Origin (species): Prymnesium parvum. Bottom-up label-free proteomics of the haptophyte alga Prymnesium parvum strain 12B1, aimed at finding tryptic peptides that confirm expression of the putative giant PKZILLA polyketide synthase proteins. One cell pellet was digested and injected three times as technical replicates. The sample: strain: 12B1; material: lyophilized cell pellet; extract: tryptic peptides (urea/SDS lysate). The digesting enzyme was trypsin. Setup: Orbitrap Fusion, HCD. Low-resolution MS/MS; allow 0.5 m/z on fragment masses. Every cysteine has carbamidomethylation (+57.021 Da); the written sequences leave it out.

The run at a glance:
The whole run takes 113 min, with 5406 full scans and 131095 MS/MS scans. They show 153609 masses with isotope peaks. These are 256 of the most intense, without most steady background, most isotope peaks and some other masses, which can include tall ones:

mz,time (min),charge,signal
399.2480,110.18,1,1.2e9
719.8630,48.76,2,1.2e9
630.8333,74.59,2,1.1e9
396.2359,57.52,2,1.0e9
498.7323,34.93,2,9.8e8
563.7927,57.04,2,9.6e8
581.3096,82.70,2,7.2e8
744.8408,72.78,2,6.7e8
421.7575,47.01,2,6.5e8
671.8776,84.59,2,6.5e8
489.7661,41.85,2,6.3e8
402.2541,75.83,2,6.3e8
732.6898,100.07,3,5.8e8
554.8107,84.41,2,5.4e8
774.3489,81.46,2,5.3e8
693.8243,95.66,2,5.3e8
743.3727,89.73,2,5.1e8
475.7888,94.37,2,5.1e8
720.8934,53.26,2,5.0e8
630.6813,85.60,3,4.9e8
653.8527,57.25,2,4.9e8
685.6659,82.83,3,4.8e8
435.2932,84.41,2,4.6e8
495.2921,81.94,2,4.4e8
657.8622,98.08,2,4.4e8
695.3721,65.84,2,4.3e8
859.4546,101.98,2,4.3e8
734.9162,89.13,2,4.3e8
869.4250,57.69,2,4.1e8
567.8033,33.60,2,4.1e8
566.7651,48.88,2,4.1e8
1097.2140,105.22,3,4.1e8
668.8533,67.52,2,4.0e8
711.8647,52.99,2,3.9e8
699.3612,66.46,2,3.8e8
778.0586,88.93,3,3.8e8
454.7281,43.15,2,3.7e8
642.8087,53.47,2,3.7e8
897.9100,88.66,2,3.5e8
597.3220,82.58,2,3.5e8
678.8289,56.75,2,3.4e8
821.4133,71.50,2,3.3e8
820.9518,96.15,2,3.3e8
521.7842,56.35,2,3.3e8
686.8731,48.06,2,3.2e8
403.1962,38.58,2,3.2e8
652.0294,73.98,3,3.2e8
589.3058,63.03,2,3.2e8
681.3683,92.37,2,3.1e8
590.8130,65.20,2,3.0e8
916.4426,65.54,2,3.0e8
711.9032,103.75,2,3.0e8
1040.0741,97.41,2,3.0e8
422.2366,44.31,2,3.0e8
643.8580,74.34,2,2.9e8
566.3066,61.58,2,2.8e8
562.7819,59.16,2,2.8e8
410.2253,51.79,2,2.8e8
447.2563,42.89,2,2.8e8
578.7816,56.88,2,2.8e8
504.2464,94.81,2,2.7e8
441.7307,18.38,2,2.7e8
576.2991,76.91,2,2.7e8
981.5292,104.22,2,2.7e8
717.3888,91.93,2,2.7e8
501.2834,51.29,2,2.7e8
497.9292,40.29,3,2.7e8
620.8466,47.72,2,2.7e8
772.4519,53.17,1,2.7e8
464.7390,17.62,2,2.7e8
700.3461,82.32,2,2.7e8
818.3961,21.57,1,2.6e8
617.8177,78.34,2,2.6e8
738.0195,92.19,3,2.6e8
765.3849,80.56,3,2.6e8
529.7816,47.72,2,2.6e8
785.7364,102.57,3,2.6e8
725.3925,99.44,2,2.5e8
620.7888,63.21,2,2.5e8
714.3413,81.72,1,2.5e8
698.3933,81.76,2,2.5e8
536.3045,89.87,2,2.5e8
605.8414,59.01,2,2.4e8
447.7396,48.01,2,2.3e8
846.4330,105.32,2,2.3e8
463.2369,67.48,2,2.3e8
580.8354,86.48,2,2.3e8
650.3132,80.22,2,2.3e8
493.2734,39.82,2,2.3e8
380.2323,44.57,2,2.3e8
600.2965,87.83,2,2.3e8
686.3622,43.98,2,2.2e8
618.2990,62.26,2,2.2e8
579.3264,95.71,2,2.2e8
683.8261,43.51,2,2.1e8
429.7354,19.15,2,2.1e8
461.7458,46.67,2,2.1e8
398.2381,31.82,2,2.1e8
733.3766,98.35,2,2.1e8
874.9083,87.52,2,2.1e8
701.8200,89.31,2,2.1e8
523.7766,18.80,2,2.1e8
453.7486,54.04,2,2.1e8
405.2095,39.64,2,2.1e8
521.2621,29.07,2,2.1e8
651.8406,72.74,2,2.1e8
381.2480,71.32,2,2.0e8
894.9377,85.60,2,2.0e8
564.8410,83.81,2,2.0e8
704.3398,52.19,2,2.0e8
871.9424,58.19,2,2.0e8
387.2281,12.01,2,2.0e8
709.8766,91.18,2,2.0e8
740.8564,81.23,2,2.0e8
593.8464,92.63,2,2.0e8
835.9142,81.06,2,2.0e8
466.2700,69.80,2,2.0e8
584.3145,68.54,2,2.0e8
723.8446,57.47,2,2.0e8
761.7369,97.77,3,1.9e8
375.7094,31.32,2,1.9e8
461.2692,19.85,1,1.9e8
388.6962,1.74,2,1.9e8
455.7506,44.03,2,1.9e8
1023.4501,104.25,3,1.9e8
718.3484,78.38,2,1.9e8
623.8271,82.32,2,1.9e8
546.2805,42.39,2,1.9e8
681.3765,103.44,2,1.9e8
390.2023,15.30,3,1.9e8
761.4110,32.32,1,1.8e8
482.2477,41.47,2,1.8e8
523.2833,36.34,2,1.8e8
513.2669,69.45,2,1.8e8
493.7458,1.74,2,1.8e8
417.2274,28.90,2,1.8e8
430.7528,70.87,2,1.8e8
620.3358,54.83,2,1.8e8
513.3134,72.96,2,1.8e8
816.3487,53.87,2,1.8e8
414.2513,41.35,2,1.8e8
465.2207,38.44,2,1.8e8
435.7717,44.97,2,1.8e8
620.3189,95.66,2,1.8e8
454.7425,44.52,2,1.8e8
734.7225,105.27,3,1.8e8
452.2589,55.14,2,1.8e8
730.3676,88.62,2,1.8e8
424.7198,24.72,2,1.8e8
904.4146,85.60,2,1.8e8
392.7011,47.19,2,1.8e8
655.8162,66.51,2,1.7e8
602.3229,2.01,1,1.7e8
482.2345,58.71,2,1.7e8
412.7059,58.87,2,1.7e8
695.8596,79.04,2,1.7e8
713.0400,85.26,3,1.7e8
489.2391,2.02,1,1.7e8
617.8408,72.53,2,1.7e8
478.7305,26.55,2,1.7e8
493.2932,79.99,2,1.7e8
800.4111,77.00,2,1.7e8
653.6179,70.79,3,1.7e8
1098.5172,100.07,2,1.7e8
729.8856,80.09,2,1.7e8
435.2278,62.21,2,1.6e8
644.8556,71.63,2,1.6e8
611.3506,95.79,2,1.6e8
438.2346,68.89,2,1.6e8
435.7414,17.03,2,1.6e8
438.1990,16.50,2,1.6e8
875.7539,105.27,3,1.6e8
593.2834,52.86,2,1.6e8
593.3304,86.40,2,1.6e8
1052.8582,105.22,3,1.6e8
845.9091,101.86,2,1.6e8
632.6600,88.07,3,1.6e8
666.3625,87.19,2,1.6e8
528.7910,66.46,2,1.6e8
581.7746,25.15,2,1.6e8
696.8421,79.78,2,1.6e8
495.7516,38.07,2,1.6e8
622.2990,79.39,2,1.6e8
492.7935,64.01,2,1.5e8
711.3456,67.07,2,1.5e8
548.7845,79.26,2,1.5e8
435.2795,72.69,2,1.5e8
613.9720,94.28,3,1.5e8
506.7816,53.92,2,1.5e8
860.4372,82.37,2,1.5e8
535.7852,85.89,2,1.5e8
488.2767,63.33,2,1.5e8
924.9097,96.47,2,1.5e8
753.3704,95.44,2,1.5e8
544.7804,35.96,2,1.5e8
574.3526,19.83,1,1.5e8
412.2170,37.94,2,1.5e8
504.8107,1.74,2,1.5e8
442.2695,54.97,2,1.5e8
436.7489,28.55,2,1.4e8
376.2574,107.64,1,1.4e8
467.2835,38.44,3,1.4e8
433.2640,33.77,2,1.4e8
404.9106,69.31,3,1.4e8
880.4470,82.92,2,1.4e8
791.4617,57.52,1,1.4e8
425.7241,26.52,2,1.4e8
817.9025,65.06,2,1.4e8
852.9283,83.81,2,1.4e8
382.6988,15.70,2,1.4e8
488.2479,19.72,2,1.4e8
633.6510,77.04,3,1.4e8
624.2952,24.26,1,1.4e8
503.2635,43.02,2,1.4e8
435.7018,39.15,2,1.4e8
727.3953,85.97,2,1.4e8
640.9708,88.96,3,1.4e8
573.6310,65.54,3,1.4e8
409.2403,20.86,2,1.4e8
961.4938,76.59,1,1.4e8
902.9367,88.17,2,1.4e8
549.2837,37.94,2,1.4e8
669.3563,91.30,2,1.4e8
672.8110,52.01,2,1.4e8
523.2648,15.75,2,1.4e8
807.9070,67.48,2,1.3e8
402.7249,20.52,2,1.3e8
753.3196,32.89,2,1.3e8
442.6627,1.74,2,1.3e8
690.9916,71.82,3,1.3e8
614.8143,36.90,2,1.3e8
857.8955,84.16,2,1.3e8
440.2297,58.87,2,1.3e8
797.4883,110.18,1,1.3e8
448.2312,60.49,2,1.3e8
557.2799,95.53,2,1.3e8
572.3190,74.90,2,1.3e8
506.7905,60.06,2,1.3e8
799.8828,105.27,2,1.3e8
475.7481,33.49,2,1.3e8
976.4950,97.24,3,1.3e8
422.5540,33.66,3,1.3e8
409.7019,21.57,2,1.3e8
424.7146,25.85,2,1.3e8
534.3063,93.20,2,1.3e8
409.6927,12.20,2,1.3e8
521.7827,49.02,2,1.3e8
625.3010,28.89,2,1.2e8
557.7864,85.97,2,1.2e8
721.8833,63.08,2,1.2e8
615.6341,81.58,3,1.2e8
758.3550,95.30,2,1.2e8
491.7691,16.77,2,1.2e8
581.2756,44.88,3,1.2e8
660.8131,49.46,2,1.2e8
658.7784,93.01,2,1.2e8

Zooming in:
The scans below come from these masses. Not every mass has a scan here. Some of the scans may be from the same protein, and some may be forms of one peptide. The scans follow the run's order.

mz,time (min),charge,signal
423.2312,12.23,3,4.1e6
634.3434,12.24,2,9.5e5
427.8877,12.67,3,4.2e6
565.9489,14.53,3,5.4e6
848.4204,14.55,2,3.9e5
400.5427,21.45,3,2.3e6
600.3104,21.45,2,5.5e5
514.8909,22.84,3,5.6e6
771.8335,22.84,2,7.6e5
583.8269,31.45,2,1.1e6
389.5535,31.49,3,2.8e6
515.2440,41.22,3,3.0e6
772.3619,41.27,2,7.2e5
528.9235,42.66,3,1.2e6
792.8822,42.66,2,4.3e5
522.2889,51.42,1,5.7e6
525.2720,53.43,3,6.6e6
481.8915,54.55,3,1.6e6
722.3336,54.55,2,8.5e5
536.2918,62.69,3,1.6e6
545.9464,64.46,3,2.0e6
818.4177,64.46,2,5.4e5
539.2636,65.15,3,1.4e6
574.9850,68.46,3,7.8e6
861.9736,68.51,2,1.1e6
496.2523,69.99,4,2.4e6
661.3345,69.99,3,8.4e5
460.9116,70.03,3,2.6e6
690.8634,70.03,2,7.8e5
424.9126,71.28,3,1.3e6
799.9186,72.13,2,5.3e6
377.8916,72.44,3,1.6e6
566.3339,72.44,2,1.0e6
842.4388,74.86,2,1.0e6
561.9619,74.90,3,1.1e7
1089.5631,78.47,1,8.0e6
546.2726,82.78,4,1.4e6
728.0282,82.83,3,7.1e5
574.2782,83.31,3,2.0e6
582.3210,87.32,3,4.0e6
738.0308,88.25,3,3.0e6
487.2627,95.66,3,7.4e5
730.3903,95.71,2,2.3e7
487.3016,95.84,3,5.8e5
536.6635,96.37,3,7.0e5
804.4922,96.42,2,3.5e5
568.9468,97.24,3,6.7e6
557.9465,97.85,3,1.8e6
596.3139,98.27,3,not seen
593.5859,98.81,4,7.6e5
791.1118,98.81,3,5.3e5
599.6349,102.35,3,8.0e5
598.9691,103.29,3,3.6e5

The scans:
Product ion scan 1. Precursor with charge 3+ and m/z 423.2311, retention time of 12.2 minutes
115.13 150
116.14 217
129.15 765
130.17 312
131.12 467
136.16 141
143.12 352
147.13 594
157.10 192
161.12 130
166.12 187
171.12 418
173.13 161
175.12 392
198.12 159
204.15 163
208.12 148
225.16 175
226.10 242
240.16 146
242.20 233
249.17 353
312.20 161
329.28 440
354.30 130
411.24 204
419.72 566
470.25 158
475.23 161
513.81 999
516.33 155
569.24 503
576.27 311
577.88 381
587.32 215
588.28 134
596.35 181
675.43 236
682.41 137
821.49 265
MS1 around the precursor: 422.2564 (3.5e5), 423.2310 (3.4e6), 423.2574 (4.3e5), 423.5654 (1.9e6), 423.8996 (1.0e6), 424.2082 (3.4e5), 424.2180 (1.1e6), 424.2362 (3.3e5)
Interpreted peaks:
175.12,y1
419.72,y7++
513.81,y9++
577.88,y10++
242.20,b2
157.10,y1-H2O
596.35,y5-NH3
821.49,y7-NH3
225.16,b2-NH3
312.20,b3-NH3 or y3-NH3
329.28,y3 or b3
470.25,y8++ or b8++
Possible identities:
1. IQSTPQQRPGR, confident
From: LOV domain-containing protein (AB1Y20_009768, A0AB34K2J2)

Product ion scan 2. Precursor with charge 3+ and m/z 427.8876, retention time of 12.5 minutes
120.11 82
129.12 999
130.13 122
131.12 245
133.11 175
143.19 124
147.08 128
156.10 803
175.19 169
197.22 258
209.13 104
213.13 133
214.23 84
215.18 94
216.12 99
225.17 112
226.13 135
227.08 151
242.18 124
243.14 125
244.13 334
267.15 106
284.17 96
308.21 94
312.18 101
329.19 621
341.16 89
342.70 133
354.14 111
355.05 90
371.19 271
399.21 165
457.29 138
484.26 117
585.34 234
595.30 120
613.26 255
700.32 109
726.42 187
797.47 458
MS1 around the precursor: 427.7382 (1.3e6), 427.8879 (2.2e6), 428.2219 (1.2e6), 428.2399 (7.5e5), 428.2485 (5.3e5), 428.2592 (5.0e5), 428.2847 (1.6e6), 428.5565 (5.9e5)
Interpreted peaks:
175.19,y1
329.19,y3
457.29,y4
585.34,y5
700.32,y6
797.47,y7
399.21,y7++
242.18,b2
215.18,y2-NH3
312.18,y3-NH3
225.17,b2-NH3
Possible identities:
1. IQDQPDQKPGR, confident
From: LOV domain-containing protein (AB1Y20_009768, A0AB34K2J2)

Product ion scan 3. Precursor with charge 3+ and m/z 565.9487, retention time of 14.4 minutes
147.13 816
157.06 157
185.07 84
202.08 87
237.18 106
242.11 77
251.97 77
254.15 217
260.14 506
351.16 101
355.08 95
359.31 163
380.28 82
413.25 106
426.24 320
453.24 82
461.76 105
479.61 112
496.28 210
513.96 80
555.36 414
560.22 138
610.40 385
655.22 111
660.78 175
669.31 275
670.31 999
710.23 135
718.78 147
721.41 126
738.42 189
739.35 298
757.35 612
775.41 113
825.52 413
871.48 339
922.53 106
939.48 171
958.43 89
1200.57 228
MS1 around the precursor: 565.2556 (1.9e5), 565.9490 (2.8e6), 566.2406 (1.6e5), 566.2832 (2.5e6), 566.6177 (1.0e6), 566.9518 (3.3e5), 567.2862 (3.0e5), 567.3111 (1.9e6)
Interpreted peaks:
147.13,y1
260.14,y2
359.31,y3
496.28,y4
610.40,y5
738.42,y6
825.52,y7
413.25,y7++
939.48,y8
513.96,y9++
254.15,b2
355.08,b3
426.24,b4
555.36,b5
670.31,b6
757.35,b7
871.48,b8
958.43,b9
1200.57,b11
669.31,b12++
718.78,b13++
775.41,b14++
242.11,y2-H2O
721.41,y6-NH3
237.18,b2-NH3
739.35,b7-H2O
479.61,b9++ or b13+++
660.78,b12-NH3++ or b12-H2O++
560.22,p-H2O+++
Possible identities:
1. RPTAEDSNSQNHVLK, confident
From: Arf-GAP domain-containing protein (AB1Y20_006261, A0AB34J5G3)

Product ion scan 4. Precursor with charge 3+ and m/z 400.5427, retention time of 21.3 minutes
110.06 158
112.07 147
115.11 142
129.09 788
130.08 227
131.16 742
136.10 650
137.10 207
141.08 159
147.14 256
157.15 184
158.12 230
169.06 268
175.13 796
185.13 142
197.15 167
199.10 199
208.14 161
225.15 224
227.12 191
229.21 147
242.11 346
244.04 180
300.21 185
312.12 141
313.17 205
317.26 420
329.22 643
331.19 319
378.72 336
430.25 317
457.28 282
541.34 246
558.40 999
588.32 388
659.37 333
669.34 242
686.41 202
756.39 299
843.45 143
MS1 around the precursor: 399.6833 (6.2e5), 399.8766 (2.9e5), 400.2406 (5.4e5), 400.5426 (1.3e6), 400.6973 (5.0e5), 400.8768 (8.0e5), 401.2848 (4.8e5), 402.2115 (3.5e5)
Interpreted peaks:
175.13,y1
329.22,y3
457.28,y4
229.21,y4++
588.32,y5
659.37,y6
756.39,y7
378.72,y7++
843.45,y8
242.11,b2
541.34,b5
157.15,y1-H2O
158.12,y1-NH3
312.12,y3-NH3
225.15,b2-NH3
Possible identities:
1. IQDSPAMKPGR, confident
From: LOV domain-containing protein (AB1Y20_009768, A0AB34K2J2)

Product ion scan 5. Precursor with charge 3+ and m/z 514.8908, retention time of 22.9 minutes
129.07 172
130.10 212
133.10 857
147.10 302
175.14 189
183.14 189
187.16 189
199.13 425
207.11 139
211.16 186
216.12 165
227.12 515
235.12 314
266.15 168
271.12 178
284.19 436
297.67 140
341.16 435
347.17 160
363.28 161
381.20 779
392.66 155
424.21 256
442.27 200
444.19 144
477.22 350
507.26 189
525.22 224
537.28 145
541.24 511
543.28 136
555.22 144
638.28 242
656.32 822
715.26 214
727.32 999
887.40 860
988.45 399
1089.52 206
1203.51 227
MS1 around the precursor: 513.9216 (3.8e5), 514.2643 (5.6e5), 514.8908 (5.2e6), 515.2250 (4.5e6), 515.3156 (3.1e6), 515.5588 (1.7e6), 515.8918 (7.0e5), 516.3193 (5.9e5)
Interpreted peaks:
147.10,y1
284.19,y2
381.20,y3
541.24,y4
271.12,y4++
656.32,y5
727.32,y6
988.45,y8
1089.52,y9
1203.51,y10
715.26,y12++
477.22,y12+++
211.16,b2
555.22,b5
129.07,y1-H2O
130.10,y1-NH3
266.15,y2-H2O
363.28,y3-H2O
537.28,b5-H2O
183.14,a2
444.19,y7++ or b8++
638.28,y5-H2O or b6-H2O
887.40,y7 or b8
Possible identities:
1. LPENTTCADCPHK, confident
From: Arf-GAP domain-containing protein (AB1Y20_006261, A0AB34J5G3)

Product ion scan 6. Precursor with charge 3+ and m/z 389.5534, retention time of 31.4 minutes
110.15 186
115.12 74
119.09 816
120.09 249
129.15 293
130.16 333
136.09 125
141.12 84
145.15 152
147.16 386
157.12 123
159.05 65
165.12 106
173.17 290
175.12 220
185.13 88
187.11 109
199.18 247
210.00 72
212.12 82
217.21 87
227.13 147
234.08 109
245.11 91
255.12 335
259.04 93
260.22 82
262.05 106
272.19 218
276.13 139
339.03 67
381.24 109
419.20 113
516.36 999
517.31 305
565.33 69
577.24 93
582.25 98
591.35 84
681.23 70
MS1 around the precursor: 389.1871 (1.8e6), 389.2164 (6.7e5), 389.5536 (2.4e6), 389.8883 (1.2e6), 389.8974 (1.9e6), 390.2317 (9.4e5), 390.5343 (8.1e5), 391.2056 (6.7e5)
Interpreted peaks:
147.16,y1
227.13,b2
565.33,b5
129.15,y1-H2O
199.18,a2
110.15,imm(H)
Possible identities:
1. LISNHENVLK, probable
From: LOV domain-containing protein (AB1Y20_009768, A0AB34K2J2)

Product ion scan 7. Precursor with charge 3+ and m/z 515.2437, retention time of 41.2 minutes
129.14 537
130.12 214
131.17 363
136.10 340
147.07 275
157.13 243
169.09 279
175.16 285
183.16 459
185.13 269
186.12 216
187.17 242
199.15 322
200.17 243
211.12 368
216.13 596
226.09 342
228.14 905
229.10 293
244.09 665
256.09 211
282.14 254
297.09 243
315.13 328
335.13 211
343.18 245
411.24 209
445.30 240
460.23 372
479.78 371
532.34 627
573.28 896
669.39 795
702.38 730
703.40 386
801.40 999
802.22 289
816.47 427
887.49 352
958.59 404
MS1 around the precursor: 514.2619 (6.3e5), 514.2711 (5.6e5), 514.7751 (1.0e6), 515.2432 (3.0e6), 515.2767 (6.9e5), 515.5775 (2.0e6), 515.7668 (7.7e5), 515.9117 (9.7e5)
Interpreted peaks:
175.16,y1
445.30,y4
532.34,y5
669.39,y6
335.13,y6++
816.47,y7
887.49,y8
958.59,y9
479.78,y9++
244.09,b2
315.13,b3
157.13,y1-H2O
228.14,y2-H2O
226.09,b2-H2O
297.09,b3-H2O
216.13,a2
Possible identities:
1. NEADGVAAFHSAQAR, confident
From: LOV domain-containing protein (AB1Y20_009768, A0AB34K2J2)

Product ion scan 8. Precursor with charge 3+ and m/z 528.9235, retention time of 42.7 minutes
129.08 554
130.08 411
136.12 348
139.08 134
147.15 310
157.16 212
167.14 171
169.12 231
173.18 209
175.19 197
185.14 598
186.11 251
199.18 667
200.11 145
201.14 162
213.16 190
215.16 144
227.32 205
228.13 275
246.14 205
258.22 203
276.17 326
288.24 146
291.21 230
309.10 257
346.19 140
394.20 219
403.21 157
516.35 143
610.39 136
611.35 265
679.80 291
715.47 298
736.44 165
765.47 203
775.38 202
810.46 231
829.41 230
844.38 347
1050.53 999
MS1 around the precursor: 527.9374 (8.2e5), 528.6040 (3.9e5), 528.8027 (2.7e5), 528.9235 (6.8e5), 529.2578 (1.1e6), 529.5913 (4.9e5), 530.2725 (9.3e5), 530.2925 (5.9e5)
Interpreted peaks:
147.15,y1
276.17,y2
1050.53,y9
679.80,y12++
736.44,y13++
227.32,b2
129.08,y1-H2O
258.22,y2-H2O
199.18,a2
Possible identities:
1. LLGNHPGSEQFEEK, probable
From: LOV domain-containing protein (AB1Y20_009768, A0AB34K2J2)

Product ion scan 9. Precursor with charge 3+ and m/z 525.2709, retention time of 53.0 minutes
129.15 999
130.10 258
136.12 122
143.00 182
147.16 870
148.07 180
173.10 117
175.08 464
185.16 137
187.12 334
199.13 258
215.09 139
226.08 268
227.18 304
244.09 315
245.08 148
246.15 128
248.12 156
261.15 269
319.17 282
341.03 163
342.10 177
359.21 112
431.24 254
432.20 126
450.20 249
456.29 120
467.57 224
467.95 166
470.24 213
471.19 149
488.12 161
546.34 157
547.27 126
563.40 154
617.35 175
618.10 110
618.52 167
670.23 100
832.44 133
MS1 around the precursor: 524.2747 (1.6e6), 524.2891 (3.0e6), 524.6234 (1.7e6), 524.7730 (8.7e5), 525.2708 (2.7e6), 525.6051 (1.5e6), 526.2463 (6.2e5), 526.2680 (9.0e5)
Interpreted peaks:
147.16,y1
261.15,y2
431.24,y4
546.34,y5
617.35,y6
467.57,y13+++
175.08,b2
129.15,y1-H2O
470.24,b9-H2O++
563.40,b11-H2O++
244.09,a3
Possible identities:
1. SSPEDKVTLADGLNK, probable
From: Cation-transporting P-type ATPase N-terminal domain-containing protein (AB1Y20_012742, A0AB34IM98)

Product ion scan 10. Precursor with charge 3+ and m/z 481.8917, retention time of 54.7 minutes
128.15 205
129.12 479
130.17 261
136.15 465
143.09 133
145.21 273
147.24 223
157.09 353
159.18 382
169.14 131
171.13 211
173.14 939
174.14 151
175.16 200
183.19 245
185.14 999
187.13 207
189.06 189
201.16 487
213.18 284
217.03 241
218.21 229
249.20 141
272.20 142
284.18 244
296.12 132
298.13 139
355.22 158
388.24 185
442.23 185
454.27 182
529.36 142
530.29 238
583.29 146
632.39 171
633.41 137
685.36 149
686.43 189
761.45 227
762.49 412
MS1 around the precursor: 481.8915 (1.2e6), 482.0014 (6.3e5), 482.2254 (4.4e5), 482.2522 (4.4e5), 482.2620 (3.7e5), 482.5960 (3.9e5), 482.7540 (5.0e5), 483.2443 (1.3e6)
Interpreted peaks:
147.24,y1
284.18,y2
454.27,y4
583.29,y5
185.14,b2
129.12,y1-H2O
298.13,b3-H2O
355.22,b4-H2O
157.09,a2
159.18,imm(W)
Possible identities:
1. SPMGAGSSWEGLHK, probable
From: LOV domain-containing protein (AB1Y20_009768, A0AB34K2J2)

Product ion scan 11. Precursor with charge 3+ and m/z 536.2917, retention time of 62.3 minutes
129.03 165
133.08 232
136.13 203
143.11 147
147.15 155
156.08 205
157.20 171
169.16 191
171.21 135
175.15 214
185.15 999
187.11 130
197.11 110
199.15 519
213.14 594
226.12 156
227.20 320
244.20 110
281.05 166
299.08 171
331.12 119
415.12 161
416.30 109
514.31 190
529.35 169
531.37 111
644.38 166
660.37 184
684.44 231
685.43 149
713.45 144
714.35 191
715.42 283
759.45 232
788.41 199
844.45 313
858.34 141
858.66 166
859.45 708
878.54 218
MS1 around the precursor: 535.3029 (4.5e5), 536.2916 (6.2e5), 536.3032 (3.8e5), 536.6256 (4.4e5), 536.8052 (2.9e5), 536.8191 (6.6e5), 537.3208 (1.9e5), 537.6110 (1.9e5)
Interpreted peaks:
175.15,y1
529.35,y4
644.38,y5
715.42,y6
878.54,y7
197.11,b2
660.37,b12++
169.16,a2
136.13,imm(Y)
Possible identities:
1. VPPQHAVYADQLLR, probable
From: LOV domain-containing protein (AB1Y20_009768, A0AB34K2J2)

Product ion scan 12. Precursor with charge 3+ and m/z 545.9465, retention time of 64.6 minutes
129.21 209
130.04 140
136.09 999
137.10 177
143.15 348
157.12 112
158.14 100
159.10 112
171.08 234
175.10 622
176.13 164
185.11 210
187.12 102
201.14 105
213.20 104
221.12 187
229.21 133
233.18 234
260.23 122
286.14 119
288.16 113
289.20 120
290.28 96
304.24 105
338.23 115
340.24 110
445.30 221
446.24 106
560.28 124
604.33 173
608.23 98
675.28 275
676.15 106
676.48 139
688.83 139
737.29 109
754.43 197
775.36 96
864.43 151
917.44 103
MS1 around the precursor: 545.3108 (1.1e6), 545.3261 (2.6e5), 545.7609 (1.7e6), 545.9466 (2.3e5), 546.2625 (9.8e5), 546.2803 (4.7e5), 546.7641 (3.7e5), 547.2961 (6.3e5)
Interpreted peaks:
175.10,y1
445.30,y4
560.28,y5
675.28,y6
338.23,y6++
754.43,y14++
304.24,b5++
157.12,y1-H2O
286.14,y2-NH3
676.15,y6 isotope
Possible identities:
1. KFTETLAAVDDAAQR, confident
From: LOV domain-containing protein (AB1Y20_009768, A0AB34K2J2)

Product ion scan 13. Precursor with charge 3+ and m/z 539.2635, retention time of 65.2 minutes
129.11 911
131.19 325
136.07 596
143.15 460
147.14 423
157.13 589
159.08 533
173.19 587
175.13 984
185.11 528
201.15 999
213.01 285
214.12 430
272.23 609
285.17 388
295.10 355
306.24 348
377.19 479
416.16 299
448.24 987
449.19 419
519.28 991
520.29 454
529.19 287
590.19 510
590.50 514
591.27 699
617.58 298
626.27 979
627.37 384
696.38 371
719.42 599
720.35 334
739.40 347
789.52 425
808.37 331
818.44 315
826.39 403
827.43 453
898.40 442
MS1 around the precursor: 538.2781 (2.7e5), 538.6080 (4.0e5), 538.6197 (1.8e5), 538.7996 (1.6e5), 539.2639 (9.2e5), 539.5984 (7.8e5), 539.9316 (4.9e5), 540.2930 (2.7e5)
Interpreted peaks:
175.13,y1
306.24,y2
377.19,y3
448.24,y4
519.28,y5
590.19,y6
719.42,y7
129.11,b2
285.17,b3
143.15,b3++
626.27,b6
739.40,b7
826.39,b8
157.13,y1-H2O
520.29,y5 isotope
627.37,b6 isotope
720.35,y7 isotope
Possible identities:
1. AGREPDLSAEAAAAMR, confident
From: LOV domain-containing protein (AB1Y20_009768, A0AB34K2J2)

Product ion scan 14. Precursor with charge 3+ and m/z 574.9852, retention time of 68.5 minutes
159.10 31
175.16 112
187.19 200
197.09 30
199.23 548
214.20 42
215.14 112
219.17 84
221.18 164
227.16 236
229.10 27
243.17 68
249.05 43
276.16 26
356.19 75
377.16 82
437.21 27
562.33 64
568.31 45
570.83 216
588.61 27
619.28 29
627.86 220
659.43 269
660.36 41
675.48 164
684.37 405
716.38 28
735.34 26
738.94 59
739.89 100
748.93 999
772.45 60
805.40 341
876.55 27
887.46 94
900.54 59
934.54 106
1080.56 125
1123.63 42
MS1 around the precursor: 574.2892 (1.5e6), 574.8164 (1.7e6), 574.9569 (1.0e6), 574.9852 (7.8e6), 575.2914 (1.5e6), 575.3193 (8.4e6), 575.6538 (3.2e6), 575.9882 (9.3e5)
Interpreted peaks:
175.16,y1
562.33,y5
887.46,y8
570.83,y10++
627.86,y11++
684.37,y12++
748.93,y13++
805.40,y14++
227.16,b2
229.10,y2-NH3
772.45,y7-H2O
1123.63,y10-NH3
199.23,a2
675.48,y6 or b12++
739.89,b13++ or y13-H2O++
Possible identities:
1. LLELNPRPDISTQAR, confident
From: Coatomer subunit alpha (AB1Y20_023311, A0AB34JGL1)

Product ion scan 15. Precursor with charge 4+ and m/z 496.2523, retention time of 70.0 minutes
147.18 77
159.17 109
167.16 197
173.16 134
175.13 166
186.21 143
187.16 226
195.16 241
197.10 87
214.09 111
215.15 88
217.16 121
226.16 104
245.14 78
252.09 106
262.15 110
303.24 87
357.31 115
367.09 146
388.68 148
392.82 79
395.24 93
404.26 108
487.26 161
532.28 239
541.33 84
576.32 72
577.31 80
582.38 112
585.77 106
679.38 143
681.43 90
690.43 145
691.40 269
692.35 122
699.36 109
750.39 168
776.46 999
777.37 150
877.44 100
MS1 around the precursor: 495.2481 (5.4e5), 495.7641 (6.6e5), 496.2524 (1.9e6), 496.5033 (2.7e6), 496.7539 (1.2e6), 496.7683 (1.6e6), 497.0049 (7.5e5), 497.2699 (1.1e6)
Interpreted peaks:
175.13,y1
303.24,y3
404.26,y4
532.28,y6
679.38,y7
776.46,y8
585.77,y12++
262.15,b2
699.36,b7
245.14,b2-NH3
681.43,b7-H2O
777.37,y8 isotope
Possible identities:
1. FNVHGGSLSIGHPFGATGAR, confident
From: acetyl-CoA C-acyltransferase (AB1Y20_008943, A0AB34K0Q0)

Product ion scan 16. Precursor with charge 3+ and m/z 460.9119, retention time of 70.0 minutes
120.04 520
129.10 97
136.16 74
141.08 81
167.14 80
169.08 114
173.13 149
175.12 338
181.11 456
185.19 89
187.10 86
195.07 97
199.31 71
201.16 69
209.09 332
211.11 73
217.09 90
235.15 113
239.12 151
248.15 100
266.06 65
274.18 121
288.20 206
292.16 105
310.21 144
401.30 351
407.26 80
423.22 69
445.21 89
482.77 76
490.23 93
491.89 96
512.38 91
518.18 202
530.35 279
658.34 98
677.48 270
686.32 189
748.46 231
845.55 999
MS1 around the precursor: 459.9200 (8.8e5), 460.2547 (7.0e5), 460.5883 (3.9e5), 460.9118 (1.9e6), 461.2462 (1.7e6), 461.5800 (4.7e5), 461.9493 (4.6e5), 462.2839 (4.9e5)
Interpreted peaks:
175.12,y1
288.20,y2
401.30,y3
201.16,y3++
530.35,y4
677.48,y5
748.46,y6
845.55,y7
423.22,y7++
491.89,y8++
512.38,y4-H2O
482.77,y8-H2O++
209.09,b2-H2O
518.18,b5-H2O
686.32,b7-H2O
120.04,imm(F)
Possible identities:
1. EPATHPAFELLR, confident
From: Peptidase M16C associated domain-containing protein (AB1Y20_010073, A0AB34K3E1)

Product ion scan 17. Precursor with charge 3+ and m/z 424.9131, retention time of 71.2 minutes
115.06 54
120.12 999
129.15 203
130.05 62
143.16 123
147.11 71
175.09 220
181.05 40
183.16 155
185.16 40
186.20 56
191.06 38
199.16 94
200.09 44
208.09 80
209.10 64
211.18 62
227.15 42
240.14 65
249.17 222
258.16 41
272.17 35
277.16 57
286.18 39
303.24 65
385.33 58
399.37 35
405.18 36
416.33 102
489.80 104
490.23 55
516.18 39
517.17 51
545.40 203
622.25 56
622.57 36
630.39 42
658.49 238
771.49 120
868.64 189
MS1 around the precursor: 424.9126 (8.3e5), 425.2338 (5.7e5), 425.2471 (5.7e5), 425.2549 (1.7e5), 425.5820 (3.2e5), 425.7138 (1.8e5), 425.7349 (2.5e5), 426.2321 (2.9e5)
Interpreted peaks:
175.09,y1
303.24,y2
416.33,y3
545.40,y4
658.49,y5
771.49,y6
868.64,y7
277.16,b2
405.18,b3
286.18,y2-NH3
399.37,y3-NH3
489.80,y8-H2O++
249.17,a2
120.12,imm(F)
Possible identities:
1. FEQPLLELKR, confident
From: Peptidase M16C associated domain-containing protein (AB1Y20_010073, A0AB34K3E1)

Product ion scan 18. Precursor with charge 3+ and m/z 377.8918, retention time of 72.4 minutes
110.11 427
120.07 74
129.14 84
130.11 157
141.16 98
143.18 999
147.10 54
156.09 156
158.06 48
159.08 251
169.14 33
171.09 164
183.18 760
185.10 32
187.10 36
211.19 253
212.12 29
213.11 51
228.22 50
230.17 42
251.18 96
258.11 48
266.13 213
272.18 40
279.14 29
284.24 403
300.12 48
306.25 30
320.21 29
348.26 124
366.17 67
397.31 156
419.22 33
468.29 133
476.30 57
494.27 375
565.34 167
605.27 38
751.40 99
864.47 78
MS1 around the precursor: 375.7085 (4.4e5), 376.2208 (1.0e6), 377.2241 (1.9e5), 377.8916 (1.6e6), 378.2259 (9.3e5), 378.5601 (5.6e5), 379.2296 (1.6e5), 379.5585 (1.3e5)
Interpreted peaks:
147.10,y1
397.31,y3
494.27,y4
565.34,y5
751.40,y6
864.47,y7
171.09,b2
129.14,y1-H2O
130.11,y1-NH3
266.13,y2-H2O
476.30,y4-H2O
143.18,a2
284.24,y2 or b5++
110.11,imm(H)
159.08,imm(W)
Possible identities:
1. AVPLWAPLHK, confident
From: LOV domain-containing protein (AB1Y20_009768, A0AB34K2J2)

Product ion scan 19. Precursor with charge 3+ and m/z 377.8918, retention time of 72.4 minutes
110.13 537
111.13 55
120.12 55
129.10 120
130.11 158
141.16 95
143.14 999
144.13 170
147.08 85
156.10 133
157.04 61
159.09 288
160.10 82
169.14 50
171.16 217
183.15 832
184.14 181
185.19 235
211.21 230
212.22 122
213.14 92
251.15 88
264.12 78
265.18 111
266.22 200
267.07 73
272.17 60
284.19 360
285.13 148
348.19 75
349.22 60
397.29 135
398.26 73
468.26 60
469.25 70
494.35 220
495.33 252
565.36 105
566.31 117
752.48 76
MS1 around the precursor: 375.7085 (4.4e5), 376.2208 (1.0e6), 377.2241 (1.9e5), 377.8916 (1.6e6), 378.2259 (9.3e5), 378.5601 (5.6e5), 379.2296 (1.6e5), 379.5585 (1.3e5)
The same precursor as scan 18 and at about the same time. The peaks in common include that scan's b2, y1, y3, y4 and y5.
Interpreted peaks:
147.08,y1
284.19,y2
397.29,y3
494.35,y4
565.36,y5
171.16,b2
129.10,y1-H2O
130.11,y1-NH3
266.22,y2-H2O
143.14,a2
251.15,y6+++ or b3-NH3
110.13,imm(H)
159.09,imm(W)
Possible identities:
1. AVPLWAPLHK, confident
From: LOV domain-containing protein (AB1Y20_009768, A0AB34K2J2)

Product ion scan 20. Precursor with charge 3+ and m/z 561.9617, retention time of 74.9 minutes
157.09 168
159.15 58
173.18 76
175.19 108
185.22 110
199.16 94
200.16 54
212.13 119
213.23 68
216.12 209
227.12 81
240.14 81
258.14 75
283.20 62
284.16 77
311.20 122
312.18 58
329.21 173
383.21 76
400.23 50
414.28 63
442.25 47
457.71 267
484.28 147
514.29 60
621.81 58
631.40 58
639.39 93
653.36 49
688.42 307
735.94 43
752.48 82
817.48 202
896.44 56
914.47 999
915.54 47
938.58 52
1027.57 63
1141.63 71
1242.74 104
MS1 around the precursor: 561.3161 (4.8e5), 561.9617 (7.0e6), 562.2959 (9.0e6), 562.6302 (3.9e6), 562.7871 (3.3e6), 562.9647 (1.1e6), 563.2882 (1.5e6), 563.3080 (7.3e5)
Interpreted peaks:
175.19,y1
383.21,y3
484.28,y4
631.40,y5
688.42,y6
817.48,y7
914.47,y8
457.71,y8++
1027.57,y9
514.29,y9++
1141.63,y10
1242.74,y11
621.81,y11++
258.14,b3
329.21,b4
442.25,b5
896.44,y8-H2O
240.14,b3-H2O
311.20,b4-H2O
639.39,b7-H2O
752.48,b8-H2O
414.28,a5
157.09,b2 or y1-H2O
915.54,y8 isotope
Possible identities:
1. VGTAITNLPEGFTAHR, confident
From: 2-oxoglutarate dehydrogenase, mitochondrial (AB1Y20_005154, A0AB34J521)

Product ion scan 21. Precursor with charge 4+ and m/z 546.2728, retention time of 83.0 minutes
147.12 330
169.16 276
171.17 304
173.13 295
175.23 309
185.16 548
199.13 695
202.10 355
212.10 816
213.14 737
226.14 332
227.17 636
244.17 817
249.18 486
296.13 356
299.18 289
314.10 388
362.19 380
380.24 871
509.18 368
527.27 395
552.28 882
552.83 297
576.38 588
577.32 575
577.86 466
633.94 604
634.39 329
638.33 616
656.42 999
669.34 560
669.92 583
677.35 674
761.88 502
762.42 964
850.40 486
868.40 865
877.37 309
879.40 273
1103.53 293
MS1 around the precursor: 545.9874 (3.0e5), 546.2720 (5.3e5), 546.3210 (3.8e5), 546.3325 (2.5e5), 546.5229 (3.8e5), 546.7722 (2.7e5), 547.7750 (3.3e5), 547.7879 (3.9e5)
Interpreted peaks:
147.12,y1
244.17,y2
576.38,y5
677.35,y6
1103.53,y10
552.28,y10++
380.24,b3
527.27,b4
656.42,b5
868.40,b7
226.14,y2-H2O
362.19,b3-H2O
638.33,b5-H2O
850.40,b7-H2O
Possible identities:
1. ELHFEPDPNPESLTGFKPK, confident
From: Cation-transporting P-type ATPase N-terminal domain-containing protein (AB1Y20_012742, A0AB34IM98)

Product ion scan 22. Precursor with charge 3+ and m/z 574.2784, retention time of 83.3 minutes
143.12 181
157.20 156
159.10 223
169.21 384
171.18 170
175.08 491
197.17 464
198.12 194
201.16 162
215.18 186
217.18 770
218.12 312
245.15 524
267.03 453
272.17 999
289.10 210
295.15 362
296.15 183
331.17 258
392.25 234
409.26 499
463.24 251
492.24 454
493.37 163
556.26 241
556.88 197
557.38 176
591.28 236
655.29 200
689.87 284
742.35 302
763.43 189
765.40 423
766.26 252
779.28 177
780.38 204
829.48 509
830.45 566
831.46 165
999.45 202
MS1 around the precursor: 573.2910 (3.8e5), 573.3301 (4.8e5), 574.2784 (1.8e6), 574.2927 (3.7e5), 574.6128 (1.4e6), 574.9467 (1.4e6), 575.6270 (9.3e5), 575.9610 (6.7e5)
Interpreted peaks:
175.08,y1
272.17,y2
409.26,y3
556.26,y4
655.29,y5
742.35,y6
829.48,y7
999.45,y9
197.17,b2
779.28,b7
157.20,y1-H2O
392.25,y3-NH3
169.21,a2
Possible identities:
1. VPFFACGLSSVM[Oxidation]HPR, confident
From: coproporphyrinogen oxidase (AB1Y20_003871, A0AB34J8I0)

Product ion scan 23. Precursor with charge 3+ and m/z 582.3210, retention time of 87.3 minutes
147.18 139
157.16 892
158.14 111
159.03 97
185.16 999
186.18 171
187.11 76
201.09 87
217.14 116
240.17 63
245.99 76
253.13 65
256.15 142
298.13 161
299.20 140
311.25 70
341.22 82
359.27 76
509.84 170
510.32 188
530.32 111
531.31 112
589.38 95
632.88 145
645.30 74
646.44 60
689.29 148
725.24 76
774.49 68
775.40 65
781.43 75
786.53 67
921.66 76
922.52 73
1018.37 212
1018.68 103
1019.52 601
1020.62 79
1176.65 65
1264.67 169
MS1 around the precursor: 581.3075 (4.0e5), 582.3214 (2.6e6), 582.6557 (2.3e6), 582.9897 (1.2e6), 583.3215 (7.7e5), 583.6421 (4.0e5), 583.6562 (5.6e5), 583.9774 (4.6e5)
Interpreted peaks:
147.18,y1
530.32,y4
645.30,y5
774.49,y6
921.66,y7
1018.37,y8
509.84,y8++
1176.65,y10
689.29,y12++
185.16,b2
298.13,b3
157.16,a2
341.22,a4
Possible identities:
1. LALALSGTPFEDNRIK, confident
From: Glutathione transferase (AB1Y20_001821, A0AB34K9P9)

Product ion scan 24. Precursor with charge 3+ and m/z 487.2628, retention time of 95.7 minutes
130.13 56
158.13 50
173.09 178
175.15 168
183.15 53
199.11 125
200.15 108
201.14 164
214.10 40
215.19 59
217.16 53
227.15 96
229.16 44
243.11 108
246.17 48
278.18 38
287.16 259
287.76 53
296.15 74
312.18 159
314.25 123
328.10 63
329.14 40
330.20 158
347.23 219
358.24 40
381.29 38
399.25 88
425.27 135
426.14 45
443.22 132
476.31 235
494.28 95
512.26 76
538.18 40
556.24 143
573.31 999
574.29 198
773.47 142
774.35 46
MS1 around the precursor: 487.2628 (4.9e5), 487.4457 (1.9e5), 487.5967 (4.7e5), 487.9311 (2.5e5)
Interpreted peaks:
175.15,y1
246.17,y2
347.23,y3
476.31,y4
573.31,y5
287.16,y5++
773.47,y7
243.11,b2
330.20,b3
443.22,b4
158.13,y1-NH3
229.16,y2-NH3
312.18,b3-H2O
425.27,b4-H2O
215.19,a2
556.24,b5 or y5-NH3
426.14,b4-H2O isotope
574.29,y5 isotope
Possible identities:
1. IESILMSLPETAR, confident
From: coproporphyrinogen oxidase (AB1Y20_003871, A0AB34J8I0)

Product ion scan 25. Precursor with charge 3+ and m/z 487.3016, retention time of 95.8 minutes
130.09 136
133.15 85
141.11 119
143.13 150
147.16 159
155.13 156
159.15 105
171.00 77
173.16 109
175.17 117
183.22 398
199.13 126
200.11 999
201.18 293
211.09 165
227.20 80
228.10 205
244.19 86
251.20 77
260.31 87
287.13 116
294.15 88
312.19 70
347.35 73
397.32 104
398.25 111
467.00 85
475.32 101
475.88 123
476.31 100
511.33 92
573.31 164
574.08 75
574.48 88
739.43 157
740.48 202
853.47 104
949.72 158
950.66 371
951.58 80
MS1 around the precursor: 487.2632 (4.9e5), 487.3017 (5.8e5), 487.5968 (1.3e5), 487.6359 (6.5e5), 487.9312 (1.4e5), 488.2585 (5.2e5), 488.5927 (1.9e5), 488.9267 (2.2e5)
Interpreted peaks:
147.16,y1
260.31,y2
397.32,y3
199.13,y3++
739.43,y6
949.72,y8
475.32,y8++
228.10,b2
398.25,b4
511.33,b5
950.66,b9
130.09,y1-NH3
211.09,b2-NH3
200.11,a2
951.58,b9 isotope
Possible identities:
1. NIIGIPLTQLHLK, confident
From: LOV domain-containing protein (AB1Y20_009768, A0AB34K2J2)

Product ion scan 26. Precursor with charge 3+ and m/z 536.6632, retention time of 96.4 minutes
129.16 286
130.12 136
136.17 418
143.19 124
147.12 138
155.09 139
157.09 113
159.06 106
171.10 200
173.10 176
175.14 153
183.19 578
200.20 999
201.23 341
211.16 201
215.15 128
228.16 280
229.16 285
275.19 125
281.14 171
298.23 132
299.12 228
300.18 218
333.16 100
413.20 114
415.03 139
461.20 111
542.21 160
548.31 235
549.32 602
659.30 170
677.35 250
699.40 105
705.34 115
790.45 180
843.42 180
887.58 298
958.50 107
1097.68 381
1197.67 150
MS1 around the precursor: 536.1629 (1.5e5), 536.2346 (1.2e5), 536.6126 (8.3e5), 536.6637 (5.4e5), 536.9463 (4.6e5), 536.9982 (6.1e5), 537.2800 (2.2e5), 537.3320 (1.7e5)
Interpreted peaks:
175.14,y1
887.58,y7
1097.68,y9
549.32,y9++
461.20,y12+++
228.16,b2
157.09,y1-H2O
211.16,b2-NH3
200.20,a2
Possible identities:
1. NIIGIPLTQLELKR, probable
From: LOV domain-containing protein (AB1Y20_009768, A0AB34K2J2)

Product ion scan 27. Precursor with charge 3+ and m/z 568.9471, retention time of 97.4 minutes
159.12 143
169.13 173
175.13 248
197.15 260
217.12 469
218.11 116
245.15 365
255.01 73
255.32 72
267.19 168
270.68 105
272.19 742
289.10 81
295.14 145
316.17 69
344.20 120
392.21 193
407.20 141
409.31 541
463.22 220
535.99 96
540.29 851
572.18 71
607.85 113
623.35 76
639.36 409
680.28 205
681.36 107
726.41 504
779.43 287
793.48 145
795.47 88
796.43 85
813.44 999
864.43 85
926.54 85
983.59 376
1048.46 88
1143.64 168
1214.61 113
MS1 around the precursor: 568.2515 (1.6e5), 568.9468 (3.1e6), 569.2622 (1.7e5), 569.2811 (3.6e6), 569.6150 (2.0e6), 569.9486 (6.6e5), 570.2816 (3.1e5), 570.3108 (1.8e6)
Relative to scan 22, the neutral mass is about 15.99 Da lighter. The peaks in common include that scan's b2, b7, y1, y2 and y3. Shifted by that mass: scan 22's y4 to 540.29, y5 to 639.36, y6 to 726.41, y7 to 813.44, y9 to 983.59.
Interpreted peaks:
175.13,y1
272.19,y2
409.31,y3
540.29,y4
270.68,y4++
639.36,y5
726.41,y6
813.44,y7
407.20,y7++
926.54,y8
983.59,y9
1143.64,y10
572.18,y10++
1214.61,y11
607.85,y11++
535.99,y14+++
197.15,b2
344.20,b3
779.43,b7
255.32,y2-NH3
392.21,y3-NH3
795.47,y7-H2O
1048.46,b10-H2O
169.13,a2
316.17,a3
Possible identities:
1. VPFFACGLSSVMHPR, confident
From: coproporphyrinogen oxidase (AB1Y20_003871, A0AB34J8I0)

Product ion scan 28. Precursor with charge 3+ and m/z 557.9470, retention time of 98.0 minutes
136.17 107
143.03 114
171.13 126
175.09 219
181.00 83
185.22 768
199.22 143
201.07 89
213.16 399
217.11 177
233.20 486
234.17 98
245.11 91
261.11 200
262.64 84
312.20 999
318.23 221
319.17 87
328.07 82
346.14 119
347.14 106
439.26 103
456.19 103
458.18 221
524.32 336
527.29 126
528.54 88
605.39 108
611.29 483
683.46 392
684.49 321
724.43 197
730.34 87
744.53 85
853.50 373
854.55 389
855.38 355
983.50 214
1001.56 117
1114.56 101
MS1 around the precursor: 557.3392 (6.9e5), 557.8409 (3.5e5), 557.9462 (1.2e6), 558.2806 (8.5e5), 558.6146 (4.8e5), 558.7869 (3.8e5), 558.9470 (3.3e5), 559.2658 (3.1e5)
Interpreted peaks:
175.09,y1
312.20,y2
524.32,y4
262.64,y4++
611.29,y5
724.43,y6
983.50,y8
1114.56,y9
730.34,y12++
213.16,b2
439.26,b4-H2O
185.22,a2
Possible identities:
1. LVFPTMQMLSPDHR, confident
From: Lysine 2,3-aminomutase (AB1Y20_007587, A0AB34IVN3)

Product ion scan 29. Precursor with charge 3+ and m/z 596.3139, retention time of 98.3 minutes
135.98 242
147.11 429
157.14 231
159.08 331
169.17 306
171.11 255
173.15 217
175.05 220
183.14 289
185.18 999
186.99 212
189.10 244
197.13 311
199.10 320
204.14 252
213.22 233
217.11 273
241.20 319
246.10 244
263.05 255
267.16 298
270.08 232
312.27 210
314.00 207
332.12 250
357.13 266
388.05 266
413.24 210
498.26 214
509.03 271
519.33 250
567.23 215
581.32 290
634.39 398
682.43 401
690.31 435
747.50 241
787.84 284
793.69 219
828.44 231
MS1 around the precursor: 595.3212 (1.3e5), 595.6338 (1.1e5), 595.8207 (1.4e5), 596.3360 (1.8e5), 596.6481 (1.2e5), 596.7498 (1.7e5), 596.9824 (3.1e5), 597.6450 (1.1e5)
Interpreted peaks: nothing assigned
Possible identities: unknown

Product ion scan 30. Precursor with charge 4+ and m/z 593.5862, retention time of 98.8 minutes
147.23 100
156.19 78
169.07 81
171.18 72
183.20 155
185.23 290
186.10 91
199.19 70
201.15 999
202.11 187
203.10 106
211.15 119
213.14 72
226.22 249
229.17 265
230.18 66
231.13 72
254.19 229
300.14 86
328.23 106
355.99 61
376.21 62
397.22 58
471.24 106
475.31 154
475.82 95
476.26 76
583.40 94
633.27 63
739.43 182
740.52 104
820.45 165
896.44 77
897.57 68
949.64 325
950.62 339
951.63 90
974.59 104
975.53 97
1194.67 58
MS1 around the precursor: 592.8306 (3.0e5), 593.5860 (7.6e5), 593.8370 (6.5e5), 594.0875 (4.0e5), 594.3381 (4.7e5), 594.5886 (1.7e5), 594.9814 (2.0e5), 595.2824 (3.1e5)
Against scan 25, this peptide measures about 911.43 Da heavier. Shared peaks include scan 25's y1, y3++, y6, y8 and y8++.
Interpreted peaks:
147.23,y1
199.19,y3++
739.43,y6
949.64,y8
475.31,y8++
229.17,b2
300.14,b3
211.15,b2-H2O
201.15,a2
740.52,y6 isotope
Possible identities:
1. DIANPSADKNIIGIPLTQLHLK, probable
From: LOV domain-containing protein (AB1Y20_009768, A0AB34K2J2)

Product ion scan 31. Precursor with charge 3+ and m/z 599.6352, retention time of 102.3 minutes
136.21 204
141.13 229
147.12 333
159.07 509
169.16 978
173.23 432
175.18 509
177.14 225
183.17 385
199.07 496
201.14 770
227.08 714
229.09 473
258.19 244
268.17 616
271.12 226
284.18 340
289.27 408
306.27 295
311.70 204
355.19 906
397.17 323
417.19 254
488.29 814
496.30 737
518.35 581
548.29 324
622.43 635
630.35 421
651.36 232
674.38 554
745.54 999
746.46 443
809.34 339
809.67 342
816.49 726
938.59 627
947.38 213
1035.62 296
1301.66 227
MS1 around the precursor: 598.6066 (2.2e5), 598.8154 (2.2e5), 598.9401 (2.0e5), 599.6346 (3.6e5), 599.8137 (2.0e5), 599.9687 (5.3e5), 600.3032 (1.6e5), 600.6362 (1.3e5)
Interpreted peaks:
147.12,y1
289.27,y3
417.19,y4
488.29,y5
674.38,y6
745.54,y7
816.49,y8
947.38,y9
1301.66,y12
651.36,y12++
229.09,b2
397.17,b4
496.30,b5
271.12,y3-H2O
136.21,y3-H2O++
201.14,a2
159.07,imm(W)
746.46,y7 isotope
Possible identities:
1. LDPAVPEQMAAWAQAAK, confident
From: LOV domain-containing protein (AB1Y20_009768, A0AB34K2J2)

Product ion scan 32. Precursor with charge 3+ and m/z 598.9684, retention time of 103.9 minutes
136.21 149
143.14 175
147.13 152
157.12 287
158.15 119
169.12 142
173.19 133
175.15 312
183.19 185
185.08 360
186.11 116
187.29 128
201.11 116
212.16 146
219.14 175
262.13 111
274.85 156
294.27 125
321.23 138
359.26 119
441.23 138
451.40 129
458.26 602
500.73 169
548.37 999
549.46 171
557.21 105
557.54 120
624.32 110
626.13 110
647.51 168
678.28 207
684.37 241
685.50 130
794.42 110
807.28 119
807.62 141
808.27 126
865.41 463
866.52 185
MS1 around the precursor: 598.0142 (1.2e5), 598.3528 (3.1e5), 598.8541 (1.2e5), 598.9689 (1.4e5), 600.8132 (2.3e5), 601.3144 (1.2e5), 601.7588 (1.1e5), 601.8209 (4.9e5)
Interpreted peaks:
175.15,y1
451.40,y3
548.37,y4
274.85,y4++
647.51,y5
865.41,y7
212.16,b2
359.26,b3
458.26,b4
557.21,b5
624.32,b11++
157.12,y1-H2O
321.23,y2-NH3
441.23,b4-NH3
136.21,imm(Y)
549.46,y4 isotope
866.52,y7 isotope
Possible identities:
1. NPFVVCNVSMVPIYR, confident
From: Coatomer subunit alpha (AB1Y20_023311, A0AB34JGL1)

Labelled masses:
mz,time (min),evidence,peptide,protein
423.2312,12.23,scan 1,IQSTPQQRPGR,LOV domain-containing protein (A0AB34K2J2)
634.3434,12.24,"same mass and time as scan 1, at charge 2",IQSTPQQRPGR,LOV domain-containing protein (A0AB34K2J2)
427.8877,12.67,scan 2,IQDQPDQKPGR,LOV domain-containing protein (A0AB34K2J2)
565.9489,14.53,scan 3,RPTAEDSNSQNHVLK,Arf-GAP domain-containing protein (A0AB34J5G3)
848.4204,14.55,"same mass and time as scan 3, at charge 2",RPTAEDSNSQNHVLK,Arf-GAP domain-containing protein (A0AB34J5G3)
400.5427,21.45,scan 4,IQDSPAMKPGR,LOV domain-containing protein (A0AB34K2J2)
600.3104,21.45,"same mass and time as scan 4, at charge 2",IQDSPAMKPGR,LOV domain-containing protein (A0AB34K2J2)
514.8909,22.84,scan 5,LPENTTCADCPHK,Arf-GAP domain-containing protein (A0AB34J5G3)
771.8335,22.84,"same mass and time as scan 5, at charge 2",LPENTTCADCPHK,Arf-GAP domain-containing protein (A0AB34J5G3)
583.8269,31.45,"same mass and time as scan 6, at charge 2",LISNHENVLK,LOV domain-containing protein (A0AB34K2J2)
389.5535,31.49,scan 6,LISNHENVLK,LOV domain-containing protein (A0AB34K2J2)
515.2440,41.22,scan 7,NEADGVAAFHSAQAR,LOV domain-containing protein (A0AB34K2J2)
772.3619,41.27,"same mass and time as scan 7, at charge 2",NEADGVAAFHSAQAR,LOV domain-containing protein (A0AB34K2J2)
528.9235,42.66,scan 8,LLGNHPGSEQFEEK,LOV domain-containing protein (A0AB34K2J2)
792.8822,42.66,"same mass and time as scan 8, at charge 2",LLGNHPGSEQFEEK,LOV domain-containing protein (A0AB34K2J2)
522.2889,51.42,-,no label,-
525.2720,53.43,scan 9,SSPEDKVTLADGLNK,Cation-transporting P-type ATPase N-terminal domain-containing protein (A0AB34IM98)
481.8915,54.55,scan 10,SPMGAGSSWEGLHK,LOV domain-containing protein (A0AB34K2J2)
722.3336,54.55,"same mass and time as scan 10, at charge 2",SPMGAGSSWEGLHK,LOV domain-containing protein (A0AB34K2J2)
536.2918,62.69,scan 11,VPPQHAVYADQLLR,LOV domain-containing protein (A0AB34K2J2)
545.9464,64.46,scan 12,KFTETLAAVDDAAQR,LOV domain-containing protein (A0AB34K2J2)
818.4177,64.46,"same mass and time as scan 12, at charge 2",KFTETLAAVDDAAQR,LOV domain-containing protein (A0AB34K2J2)
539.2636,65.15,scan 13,AGREPDLSAEAAAAMR,LOV domain-containing protein (A0AB34K2J2)
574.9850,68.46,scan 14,LLELNPRPDISTQAR,Coatomer subunit alpha (A0AB34JGL1)
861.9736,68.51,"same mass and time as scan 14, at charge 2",LLELNPRPDISTQAR,Coatomer subunit alpha (A0AB34JGL1)
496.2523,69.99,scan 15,FNVHGGSLSIGHPFGATGAR,acetyl-CoA C-acyltransferase (A0AB34K0Q0)
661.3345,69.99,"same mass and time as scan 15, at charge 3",FNVHGGSLSIGHPFGATGAR,acetyl-CoA C-acyltransferase (A0AB34K0Q0)
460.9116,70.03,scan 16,EPATHPAFELLR,Peptidase M16C associated domain-containing protein (A0AB34K3E1)
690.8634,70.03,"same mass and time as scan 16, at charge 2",EPATHPAFELLR,Peptidase M16C associated domain-containing protein (A0AB34K3E1)
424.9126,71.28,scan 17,FEQPLLELKR,Peptidase M16C associated domain-containing protein (A0AB34K3E1)
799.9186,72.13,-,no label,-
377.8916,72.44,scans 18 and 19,AVPLWAPLHK,LOV domain-containing protein (A0AB34K2J2)
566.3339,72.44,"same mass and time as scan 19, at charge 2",AVPLWAPLHK,LOV domain-containing protein (A0AB34K2J2)
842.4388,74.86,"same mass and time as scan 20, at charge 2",VGTAITNLPEGFTAHR,"2-oxoglutarate dehydrogenase, mitochondrial (A0AB34J521)"
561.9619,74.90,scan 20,VGTAITNLPEGFTAHR,"2-oxoglutarate dehydrogenase, mitochondrial (A0AB34J521)"
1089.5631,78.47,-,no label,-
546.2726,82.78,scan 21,ELHFEPDPNPESLTGFKPK,Cation-transporting P-type ATPase N-terminal domain-containing protein (A0AB34IM98)
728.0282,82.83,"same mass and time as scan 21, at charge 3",ELHFEPDPNPESLTGFKPK,Cation-transporting P-type ATPase N-terminal domain-containing protein (A0AB34IM98)
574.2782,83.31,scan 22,VPFFACGLSSVM[Oxidation]HPR,coproporphyrinogen oxidase (A0AB34J8I0)
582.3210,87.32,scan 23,LALALSGTPFEDNRIK,Glutathione transferase (A0AB34K9P9)
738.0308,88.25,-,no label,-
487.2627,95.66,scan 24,IESILMSLPETAR,coproporphyrinogen oxidase (A0AB34J8I0)
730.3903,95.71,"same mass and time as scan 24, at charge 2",IESILMSLPETAR,coproporphyrinogen oxidase (A0AB34J8I0)
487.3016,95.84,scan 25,NIIGIPLTQLHLK,LOV domain-containing protein (A0AB34K2J2)
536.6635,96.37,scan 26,NIIGIPLTQLELKR,LOV domain-containing protein (A0AB34K2J2)
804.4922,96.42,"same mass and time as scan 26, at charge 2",NIIGIPLTQLELKR,LOV domain-containing protein (A0AB34K2J2)
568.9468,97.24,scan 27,VPFFACGLSSVMHPR,coproporphyrinogen oxidase (A0AB34J8I0)
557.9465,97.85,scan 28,LVFPTMQMLSPDHR,"Lysine 2,3-aminomutase (A0AB34IVN3)"
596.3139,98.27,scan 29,no label,-
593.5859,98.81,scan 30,DIANPSADKNIIGIPLTQLHLK,LOV domain-containing protein (A0AB34K2J2)
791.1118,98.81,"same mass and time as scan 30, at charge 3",DIANPSADKNIIGIPLTQLHLK,LOV domain-containing protein (A0AB34K2J2)
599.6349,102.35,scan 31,LDPAVPEQMAAWAQAAK,LOV domain-containing protein (A0AB34K2J2)
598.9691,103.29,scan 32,NPFVVCNVSMVPIYR,Coatomer subunit alpha (A0AB34JGL1)

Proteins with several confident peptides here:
- Scans 1, 2, 4, 6, 7, 8, 10, 11, 12, 13, 18, 19, 25, 26, 30 and 31: 15 peptides of LOV domain-containing protein (AB1Y20_009768, A0AB34K2J2). These scans cover residues 558-567, 765-786, 843-853, 1054-1068, 1262-1275, 1317-1327, 1391-1400, 1642-1657, 1774-1787, 2028-2041, 2155-2168, 2522-2538, 2870-2880 and 3235-3249 of its 3658 residues.
- Scans 3 and 5: 2 peptides of Arf-GAP domain-containing protein (AB1Y20_006261, A0AB34J5G3). These scans cover residues 68-80 and 149-163 of its 500 residues.
- Scans 9 and 21: 2 peptides of Cation-transporting P-type ATPase N-terminal domain-containing protein (AB1Y20_012742, A0AB34IM98). These scans cover residues 651-669 and 713-727 of its 1106 residues.
- Scans 14 and 32: 2 peptides of Coatomer subunit alpha (AB1Y20_023311, A0AB34JGL1). These scans cover residues 1168-1182 and 1204-1218 of its 1264 residues.
- Scans 16 and 17: 2 peptides of Peptidase M16C associated domain-containing protein (AB1Y20_010073, A0AB34K3E1). These scans cover residues 60-71 and 487-496 of its 1050 residues.
- Scans 22, 24 and 27: 2 peptides of coproporphyrinogen oxidase (AB1Y20_003871, A0AB34J8I0). These scans cover residues 162-176 and 335-347 of its 374 residues.